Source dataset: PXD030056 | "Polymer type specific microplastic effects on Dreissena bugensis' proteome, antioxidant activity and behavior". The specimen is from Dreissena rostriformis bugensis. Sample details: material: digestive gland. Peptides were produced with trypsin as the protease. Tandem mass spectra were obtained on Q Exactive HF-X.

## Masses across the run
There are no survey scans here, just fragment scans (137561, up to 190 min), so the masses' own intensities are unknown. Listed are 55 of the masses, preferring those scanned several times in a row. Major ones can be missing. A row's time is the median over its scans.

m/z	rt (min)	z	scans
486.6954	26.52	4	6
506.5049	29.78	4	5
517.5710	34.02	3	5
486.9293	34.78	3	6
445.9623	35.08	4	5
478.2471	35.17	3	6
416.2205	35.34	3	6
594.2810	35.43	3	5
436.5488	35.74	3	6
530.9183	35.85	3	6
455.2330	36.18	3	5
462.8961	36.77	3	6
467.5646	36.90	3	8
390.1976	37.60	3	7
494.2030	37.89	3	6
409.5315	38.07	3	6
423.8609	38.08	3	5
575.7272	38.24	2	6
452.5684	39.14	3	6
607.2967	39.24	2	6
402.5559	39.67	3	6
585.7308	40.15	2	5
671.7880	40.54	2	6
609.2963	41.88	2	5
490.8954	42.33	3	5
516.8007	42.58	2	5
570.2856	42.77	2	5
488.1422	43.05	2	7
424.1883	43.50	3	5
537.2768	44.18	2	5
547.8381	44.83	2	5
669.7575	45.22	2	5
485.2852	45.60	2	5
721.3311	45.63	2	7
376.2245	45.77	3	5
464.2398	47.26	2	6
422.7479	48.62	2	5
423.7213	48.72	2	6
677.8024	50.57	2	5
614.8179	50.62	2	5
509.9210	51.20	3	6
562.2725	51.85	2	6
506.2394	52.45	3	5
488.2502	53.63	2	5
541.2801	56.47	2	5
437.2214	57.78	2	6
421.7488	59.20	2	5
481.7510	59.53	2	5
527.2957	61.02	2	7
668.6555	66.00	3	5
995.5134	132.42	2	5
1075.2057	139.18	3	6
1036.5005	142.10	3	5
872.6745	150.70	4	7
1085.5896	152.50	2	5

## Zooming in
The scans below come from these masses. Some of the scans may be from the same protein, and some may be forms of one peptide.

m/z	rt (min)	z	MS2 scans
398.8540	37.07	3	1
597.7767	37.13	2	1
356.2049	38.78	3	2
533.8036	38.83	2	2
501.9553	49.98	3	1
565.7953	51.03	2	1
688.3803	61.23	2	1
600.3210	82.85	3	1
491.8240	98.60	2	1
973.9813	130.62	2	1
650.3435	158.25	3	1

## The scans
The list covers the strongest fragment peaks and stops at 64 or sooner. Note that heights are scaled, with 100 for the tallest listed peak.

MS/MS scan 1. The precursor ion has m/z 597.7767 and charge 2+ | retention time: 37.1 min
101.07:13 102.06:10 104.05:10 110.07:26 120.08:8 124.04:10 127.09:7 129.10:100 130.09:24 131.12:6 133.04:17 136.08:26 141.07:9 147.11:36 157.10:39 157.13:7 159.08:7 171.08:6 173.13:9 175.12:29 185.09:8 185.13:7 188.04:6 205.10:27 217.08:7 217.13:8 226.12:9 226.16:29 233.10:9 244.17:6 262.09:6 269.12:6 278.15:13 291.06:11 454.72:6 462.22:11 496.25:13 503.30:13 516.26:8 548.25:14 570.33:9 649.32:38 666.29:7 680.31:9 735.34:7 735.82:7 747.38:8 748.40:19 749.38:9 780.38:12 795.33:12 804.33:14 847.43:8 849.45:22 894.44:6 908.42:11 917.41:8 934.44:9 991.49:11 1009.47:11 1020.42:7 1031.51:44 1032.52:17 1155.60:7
Peptide: VGDKEC[Carbamidomethyl]DIMK
Estimated confidence: 0.99
Other contenders: none in contention
Protein: AAA+ ATPase domain-containing protein (DPMN_170600, A0A9D4DZQ3, Dreissena polymorpha)
Assigned peaks:
102.06 E immonium
104.05 M immonium
129.10 a2
130.09 y1-NH3
133.04 C(cam) immonium
147.11 y1
157.10 b2
278.15 y2
462.22 y7 2+
548.25 y9 2+
666.29 y5
795.33 y6
804.33 b7
917.41 b8

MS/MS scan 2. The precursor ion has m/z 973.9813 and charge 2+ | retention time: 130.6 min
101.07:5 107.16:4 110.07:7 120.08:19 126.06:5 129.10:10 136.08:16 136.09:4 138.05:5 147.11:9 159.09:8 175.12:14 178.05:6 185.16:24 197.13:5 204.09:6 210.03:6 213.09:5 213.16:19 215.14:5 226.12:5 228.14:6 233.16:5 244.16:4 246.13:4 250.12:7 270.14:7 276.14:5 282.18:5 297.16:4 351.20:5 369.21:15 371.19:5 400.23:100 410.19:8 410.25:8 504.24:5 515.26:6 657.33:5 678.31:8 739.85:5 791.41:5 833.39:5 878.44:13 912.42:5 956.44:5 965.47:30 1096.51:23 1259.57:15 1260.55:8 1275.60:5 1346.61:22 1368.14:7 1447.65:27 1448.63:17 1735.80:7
Peptide: IVSSLTSYMSSLYDPQR
Estimated confidence: 0.99
Other contenders: none in contention
Protein: Maestro heat-like repeat-containing protein family member 1 (DPMN_177843, A0A9D4IM11, Dreissena polymorpha)
Assigned peaks:
101.07 Q immonium
136.08 Y immonium
175.12 y1
185.16 a2
197.13 internal-LT-H2O
213.09 internal-DP
213.16 b2
215.14 internal-LT
226.12 internal-PQ
282.18 b3-H2O
369.21 b4-H2O
400.23 y3
515.26 y4
678.31 y5
791.41 y6
878.44 y7
965.47 y8
1096.51 y9
1259.57 y10
1346.61 y11
1447.65 y12

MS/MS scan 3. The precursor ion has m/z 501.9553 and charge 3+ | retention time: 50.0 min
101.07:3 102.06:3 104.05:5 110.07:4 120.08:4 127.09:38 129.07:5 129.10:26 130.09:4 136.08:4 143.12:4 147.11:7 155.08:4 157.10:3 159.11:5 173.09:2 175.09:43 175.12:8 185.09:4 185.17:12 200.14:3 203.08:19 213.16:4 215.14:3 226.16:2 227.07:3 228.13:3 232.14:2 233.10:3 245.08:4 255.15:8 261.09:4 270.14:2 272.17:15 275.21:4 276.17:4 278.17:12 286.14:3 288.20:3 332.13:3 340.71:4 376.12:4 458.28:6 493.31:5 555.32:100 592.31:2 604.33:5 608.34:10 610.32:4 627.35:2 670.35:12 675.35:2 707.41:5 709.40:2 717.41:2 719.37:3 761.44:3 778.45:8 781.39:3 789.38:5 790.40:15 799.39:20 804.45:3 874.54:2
Peptide: QVKPSSVAVDAFKK
Estimated confidence: 0.90
Other contenders: none in contention
Protein: Maestro heat-like repeat-containing protein family member 1 (DPMN_177843, A0A9D4IM11, Dreissena polymorpha)
Assigned peaks:
101.07 a1
120.08 F immonium
129.10 y1-H2O
130.09 y1-NH3
147.11 y1
200.14 a2
228.13 b2
275.21 y2
493.31 y4
608.34 y5
610.32 b6-NH3
627.35 b6
707.41 y6
778.45 y7

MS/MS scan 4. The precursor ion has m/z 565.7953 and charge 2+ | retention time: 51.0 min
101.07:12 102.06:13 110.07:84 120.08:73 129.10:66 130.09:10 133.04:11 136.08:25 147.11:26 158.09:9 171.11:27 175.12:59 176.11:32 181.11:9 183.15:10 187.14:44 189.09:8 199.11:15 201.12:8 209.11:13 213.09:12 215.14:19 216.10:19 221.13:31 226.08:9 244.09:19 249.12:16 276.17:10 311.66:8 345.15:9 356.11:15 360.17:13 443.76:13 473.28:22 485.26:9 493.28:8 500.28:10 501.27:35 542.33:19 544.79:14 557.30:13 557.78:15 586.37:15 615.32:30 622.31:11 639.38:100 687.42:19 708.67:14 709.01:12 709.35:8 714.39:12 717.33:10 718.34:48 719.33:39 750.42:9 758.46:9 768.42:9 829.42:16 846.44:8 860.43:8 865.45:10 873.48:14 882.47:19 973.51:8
Peptide: FTNEPPQGIK
Estimated confidence: 0.99
Other contenders: none in contention
Protein: AAA+ ATPase domain-containing protein (DPMN_170600, A0A9D4DZQ3, Dreissena polymorpha)
Assigned peaks:
101.07 Q immonium
102.06 E immonium
120.08 F immonium
129.10 y1-H2O
130.09 y1-NH3
147.11 y1
221.13 a2
249.12 b2
345.15 b3-H2O
493.28 internal-PPQGI
542.33 y5
639.38 y6
750.42 y7-H2O
768.42 y7
865.45 y8-NH3
882.47 y8

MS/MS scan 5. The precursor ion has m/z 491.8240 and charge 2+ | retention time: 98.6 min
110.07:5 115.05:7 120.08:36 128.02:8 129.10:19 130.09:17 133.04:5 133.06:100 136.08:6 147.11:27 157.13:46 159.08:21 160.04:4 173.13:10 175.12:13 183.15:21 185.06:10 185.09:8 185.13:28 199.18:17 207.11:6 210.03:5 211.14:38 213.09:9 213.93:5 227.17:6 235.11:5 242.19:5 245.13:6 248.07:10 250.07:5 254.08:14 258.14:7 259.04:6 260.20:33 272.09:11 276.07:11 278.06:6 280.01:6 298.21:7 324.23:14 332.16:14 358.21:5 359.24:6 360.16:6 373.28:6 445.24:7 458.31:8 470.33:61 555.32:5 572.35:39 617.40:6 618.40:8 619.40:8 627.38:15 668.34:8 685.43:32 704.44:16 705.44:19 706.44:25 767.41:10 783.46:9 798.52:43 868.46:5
Peptide: AILINVALR
Estimated confidence: 0.95
Other contenders: none in contention
Protein: Maestro heat-like repeat-containing protein family member 1 (DPMN_177843, A0A9D4IM11, Dreissena polymorpha)
Assigned peaks:
157.13 a2
175.12 y1
185.13 b2
298.21 b3
359.24 y3
458.31 y4
555.32 y5-NH3
572.35 y5
685.43 y6
798.52 y7
Likely also present: DC[Carbamidomethyl]SFPLLK (2+), giving y1 147.11, y2 260.20, b2 276.07, y3 373.28, y4 470.33, y5 617.40, y6 704.44

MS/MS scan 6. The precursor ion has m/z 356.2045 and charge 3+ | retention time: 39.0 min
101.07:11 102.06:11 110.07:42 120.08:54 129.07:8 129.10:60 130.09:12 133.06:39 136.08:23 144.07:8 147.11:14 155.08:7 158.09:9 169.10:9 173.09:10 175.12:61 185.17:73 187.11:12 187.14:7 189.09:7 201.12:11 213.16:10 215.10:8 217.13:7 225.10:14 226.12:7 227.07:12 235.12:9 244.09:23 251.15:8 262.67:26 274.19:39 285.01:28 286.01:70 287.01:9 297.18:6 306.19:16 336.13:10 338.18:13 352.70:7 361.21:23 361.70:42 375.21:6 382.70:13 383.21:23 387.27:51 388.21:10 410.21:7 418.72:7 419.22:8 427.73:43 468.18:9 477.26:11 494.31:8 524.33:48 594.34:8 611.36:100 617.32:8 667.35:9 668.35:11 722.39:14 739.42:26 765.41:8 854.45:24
Peptide: LVDQSHIVR
Estimated confidence: 0.99
Other contenders: none in contention
Protein: Maestro heat-like repeat-containing protein family member 1 (DPMN_177843, A0A9D4IM11, Dreissena polymorpha)
Assigned peaks:
101.07 Q immonium
110.07 H immonium
158.09 y1-NH3
175.12 y1
185.17 a2
187.11 internal-VD-CO
213.16 b2
215.10 internal-VD
225.10 internal-SH
244.09 internal-DQ
251.15 internal-HI
262.67 y4 2+
274.19 y2
297.18 y5-H2O 2+
306.19 y5 2+
338.18 internal-SHI
361.21 y6-H2O 2+
361.70 y6-NH3 2+
387.27 y3
418.72 y7-H2O 2+
427.73 y7 2+
468.18 internal-DQSH
477.26 y8 2+
524.33 y4
611.36 y5
722.39 y6-NH3
739.42 y6
854.45 y7

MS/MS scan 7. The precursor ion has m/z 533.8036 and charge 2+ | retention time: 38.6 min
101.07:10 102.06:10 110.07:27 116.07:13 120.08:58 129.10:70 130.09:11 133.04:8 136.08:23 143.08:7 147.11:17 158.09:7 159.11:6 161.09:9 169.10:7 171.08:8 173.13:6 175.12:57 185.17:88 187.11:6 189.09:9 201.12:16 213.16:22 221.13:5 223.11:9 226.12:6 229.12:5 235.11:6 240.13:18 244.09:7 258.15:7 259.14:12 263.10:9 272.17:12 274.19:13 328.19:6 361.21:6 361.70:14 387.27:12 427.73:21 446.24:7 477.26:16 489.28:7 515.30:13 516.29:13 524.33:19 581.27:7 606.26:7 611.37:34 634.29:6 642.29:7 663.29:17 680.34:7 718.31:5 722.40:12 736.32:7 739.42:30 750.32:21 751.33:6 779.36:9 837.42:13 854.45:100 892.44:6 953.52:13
The same neutral mass as scan 6, at another charge and at about the same time. The peaks in common include scan 6's y2, y3, y4, y5, y6, y7, y7 2+ and y8 2+.
Peptide: LVDQSHIVR
Estimated confidence: 0.99
Other contenders: none in contention
Protein: Maestro heat-like repeat-containing protein family member 1 (DPMN_177843, A0A9D4IM11, Dreissena polymorpha)
Assigned peaks:
101.07 Q immonium
110.07 H immonium
158.09 y1-NH3
175.12 y1
185.17 a2
213.16 b2
244.09 internal-DQ
274.19 y2
328.19 b3
361.21 y6-H2O 2+
361.70 y6-NH3 2+
387.27 y3
427.73 y7 2+
477.26 y8 2+
524.33 y4
611.37 y5
680.34 b6
722.40 y6-NH3
739.42 y6
837.42 y7-NH3
854.45 y7
953.52 y8
Likely also present: FDEKESISGC[Carbamidomethyl]NNAK (3+), giving y1 147.11, b2 263.10, y4 446.24, y5 606.26, y6 663.29, y7 750.32

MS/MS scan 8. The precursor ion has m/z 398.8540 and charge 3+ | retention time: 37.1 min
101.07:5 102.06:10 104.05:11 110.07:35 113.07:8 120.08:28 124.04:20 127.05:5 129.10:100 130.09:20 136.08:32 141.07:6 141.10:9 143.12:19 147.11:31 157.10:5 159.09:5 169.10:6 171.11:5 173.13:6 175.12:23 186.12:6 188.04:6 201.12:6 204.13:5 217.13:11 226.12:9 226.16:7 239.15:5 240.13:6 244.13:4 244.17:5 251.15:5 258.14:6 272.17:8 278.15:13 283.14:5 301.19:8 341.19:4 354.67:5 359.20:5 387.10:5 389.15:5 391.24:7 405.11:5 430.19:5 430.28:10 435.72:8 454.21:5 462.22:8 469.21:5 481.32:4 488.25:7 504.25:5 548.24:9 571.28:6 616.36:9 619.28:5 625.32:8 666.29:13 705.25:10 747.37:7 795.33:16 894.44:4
The same neutral mass as scan 1, at another charge and at about the same time. Shared peaks include that scan's b2, y1, y2, y5, y6, y7 2+ and y9 2+.
Peptide: VGDKEC[Carbamidomethyl]DIMK
Estimated confidence: 0.99
Other contenders: none in contention
Protein: AAA+ ATPase domain-containing protein (DPMN_170600, A0A9D4DZQ3, Dreissena polymorpha)
Assigned peaks:
102.06 E immonium
104.05 M immonium
129.10 a2
130.09 y1-NH3
147.11 y1
157.10 b2
244.13 a3
278.15 y2
387.10 internal-EC[Carbamidomethyl]D-H2O
389.15 internal-C[Carbamidomethyl]DI
391.24 y3
405.11 internal-EC[Carbamidomethyl]D
430.19 internal-GDKE
462.22 y7 2+
548.24 y9 2+
666.29 y5
795.33 y6

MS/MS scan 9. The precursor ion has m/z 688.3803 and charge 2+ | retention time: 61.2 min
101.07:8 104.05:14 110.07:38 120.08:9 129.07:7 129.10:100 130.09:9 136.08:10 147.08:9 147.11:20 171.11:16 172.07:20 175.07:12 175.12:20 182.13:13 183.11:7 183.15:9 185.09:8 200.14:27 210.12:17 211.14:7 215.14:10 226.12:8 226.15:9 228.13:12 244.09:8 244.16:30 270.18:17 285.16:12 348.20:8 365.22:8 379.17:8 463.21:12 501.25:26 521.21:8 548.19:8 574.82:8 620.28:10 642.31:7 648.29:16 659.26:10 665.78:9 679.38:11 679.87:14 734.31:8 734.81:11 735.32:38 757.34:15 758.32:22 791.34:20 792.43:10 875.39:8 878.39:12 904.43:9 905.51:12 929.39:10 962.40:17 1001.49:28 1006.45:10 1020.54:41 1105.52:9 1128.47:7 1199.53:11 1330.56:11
Relative to scan 3, the neutral mass is about 128.10 Da lighter. Shared peaks include scan 3's b2 and y1. Shifted by that mass: that scan's y4 to 365.22 (y3 here).
Peptide: QVKPSSVAVDAFK
Estimated confidence: 0.90
Other contenders: none in contention
Protein: Maestro heat-like repeat-containing protein family member 1 (DPMN_177843, A0A9D4IM11, Dreissena polymorpha)
Assigned peaks:
101.07 a1
120.08 F immonium
129.10 y1-H2O
130.09 y1-NH3
147.11 y1
200.14 a2
210.12 b2-H2O
228.13 b2
365.22 y3
574.82 y11 2+
679.38 p-H2O 2+
679.87 p-NH3 2+
1020.54 y10
Likely also present: NGLTPLHMAAQGDHVDC[Carbamidomethyl]AR (3+), giving b2 172.07, y1 175.12, b3 285.16, y4 521.21, y5 620.28, y6 757.34, y8 929.39, y11 1199.53, y12 1330.56

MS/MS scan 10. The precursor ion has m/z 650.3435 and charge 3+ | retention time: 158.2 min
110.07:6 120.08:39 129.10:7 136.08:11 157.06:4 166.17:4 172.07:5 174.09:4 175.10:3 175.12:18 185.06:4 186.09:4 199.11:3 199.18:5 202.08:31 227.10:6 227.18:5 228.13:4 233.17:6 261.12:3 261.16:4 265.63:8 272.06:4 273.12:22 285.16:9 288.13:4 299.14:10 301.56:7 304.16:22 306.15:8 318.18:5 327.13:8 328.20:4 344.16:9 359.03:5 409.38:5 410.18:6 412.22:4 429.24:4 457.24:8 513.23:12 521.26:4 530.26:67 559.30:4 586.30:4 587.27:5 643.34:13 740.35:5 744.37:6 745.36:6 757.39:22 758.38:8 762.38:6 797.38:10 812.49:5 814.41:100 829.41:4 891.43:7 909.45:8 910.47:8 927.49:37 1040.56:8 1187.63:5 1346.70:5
Peptide: SNAALFTGFLLGNLPEER
Estimated confidence: 0.99
Other contenders: none in contention
Protein: Maestro heat-like repeat-containing protein family member 1 (DPMN_177843, A0A9D4IM11, Dreissena polymorpha)
Assigned peaks:
120.08 F immonium
172.07 internal-GN
174.09 a2
175.12 y1
185.06 b2-NH3
199.11 internal-PE-CO
199.18 internal-LL-CO
202.08 b2
227.10 internal-PE
227.18 internal-LL
228.13 internal-NL
233.17 internal-LF-CO
261.16 internal-LF
265.63 y4 2+
273.12 b3
285.16 internal-LGN
288.13 internal-FTG-H2O
304.16 y2
306.15 internal-FTG
318.18 internal-GFL
327.13 b4-NH3
344.16 b4
457.24 b5
513.23 y4-NH3
530.26 y4
586.30 b6-H2O
587.27 b6-NH3
643.34 y5
740.35 y6-NH3
744.37 b8-H2O
745.36 b8-NH3
757.39 y6
762.38 b8
797.38 y7-NH3
814.41 y7
891.43 b9-H2O
909.45 b9
910.47 y8-NH3
927.49 y8
1040.56 y9
1187.63 y10

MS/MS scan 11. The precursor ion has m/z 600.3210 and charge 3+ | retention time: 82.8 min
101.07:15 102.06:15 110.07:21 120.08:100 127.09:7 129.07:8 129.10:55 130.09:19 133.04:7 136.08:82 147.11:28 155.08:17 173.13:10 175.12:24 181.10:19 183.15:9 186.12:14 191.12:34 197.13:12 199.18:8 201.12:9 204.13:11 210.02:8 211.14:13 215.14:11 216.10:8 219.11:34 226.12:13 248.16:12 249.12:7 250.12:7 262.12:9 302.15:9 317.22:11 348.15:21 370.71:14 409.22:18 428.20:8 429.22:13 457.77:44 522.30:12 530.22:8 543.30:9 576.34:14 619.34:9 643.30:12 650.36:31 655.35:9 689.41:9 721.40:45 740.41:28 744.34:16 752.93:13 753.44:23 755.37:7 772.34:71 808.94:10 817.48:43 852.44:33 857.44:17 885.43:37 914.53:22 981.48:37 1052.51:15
Peptide: LEDREELPGAINTLTK
Estimated confidence: 0.99
Other contenders: none in contention
Protein: Maestro heat-like repeat-containing protein family member 1 (DPMN_177843, A0A9D4IM11, Dreissena polymorpha)
Assigned peaks:
102.06 E immonium
129.10 y1-H2O
130.09 y1-NH3
147.11 y1
215.14 a2
226.12 internal-PGA
248.16 y2
249.12 b4-NH3 2+
457.77 y9 2+
530.22 internal-EDRE
576.34 y5
643.30 b5
721.40 y13 2+
772.34 b6
817.48 y8
885.43 b7
914.53 y9
Likely also present: FAEMAQIYAR (2+), giving y1 175.12, b2 219.11, b3 348.15, y3 409.22, y4 522.30, y5 650.36, y7 852.44, y8 981.48, y9 1052.51

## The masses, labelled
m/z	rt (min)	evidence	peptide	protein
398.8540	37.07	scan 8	VGDKEC[Carbamidomethyl]DIMK	AAA+ ATPase domain-containing protein (A0A9D4DZQ3)
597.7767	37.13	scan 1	VGDKEC[Carbamidomethyl]DIMK	AAA+ ATPase domain-containing protein (A0A9D4DZQ3)
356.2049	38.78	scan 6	LVDQSHIVR	Maestro heat-like repeat-containing protein family member 1 (A0A9D4IM11)
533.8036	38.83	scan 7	LVDQSHIVR	Maestro heat-like repeat-containing protein family member 1 (A0A9D4IM11)
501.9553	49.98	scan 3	QVKPSSVAVDAFKK	Maestro heat-like repeat-containing protein family member 1 (A0A9D4IM11)
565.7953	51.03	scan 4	FTNEPPQGIK	AAA+ ATPase domain-containing protein (A0A9D4DZQ3)
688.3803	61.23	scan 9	QVKPSSVAVDAFK	Maestro heat-like repeat-containing protein family member 1 (A0A9D4IM11)
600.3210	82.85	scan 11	LEDREELPGAINTLTK	Maestro heat-like repeat-containing protein family member 1 (A0A9D4IM11)
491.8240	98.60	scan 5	AILINVALR	Maestro heat-like repeat-containing protein family member 1 (A0A9D4IM11)
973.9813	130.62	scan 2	IVSSLTSYMSSLYDPQR	Maestro heat-like repeat-containing protein family member 1 (A0A9D4IM11)
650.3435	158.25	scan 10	SNAALFTGFLLGNLPEER	Maestro heat-like repeat-containing protein family member 1 (A0A9D4IM11)

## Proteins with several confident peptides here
- Scans 1, 4 and 8: 2 peptides of AAA+ ATPase domain-containing protein (DPMN_170600, A0A9D4DZQ3, Dreissena polymorpha). These scans cover residues 3180-3189 and 3650-3659 of its 4126 residues.
- Scans 2, 3, 5, 6, 7, 9, 10 and 11: 7 peptides of Maestro heat-like repeat-containing protein family member 1 (DPMN_177843, A0A9D4IM11, Dreissena polymorpha). These scans cover residues 1287-1300, 1323-1338, 1353-1369, 1402-1410, 1475-1483 and 1615-1632 of its 1670 residues.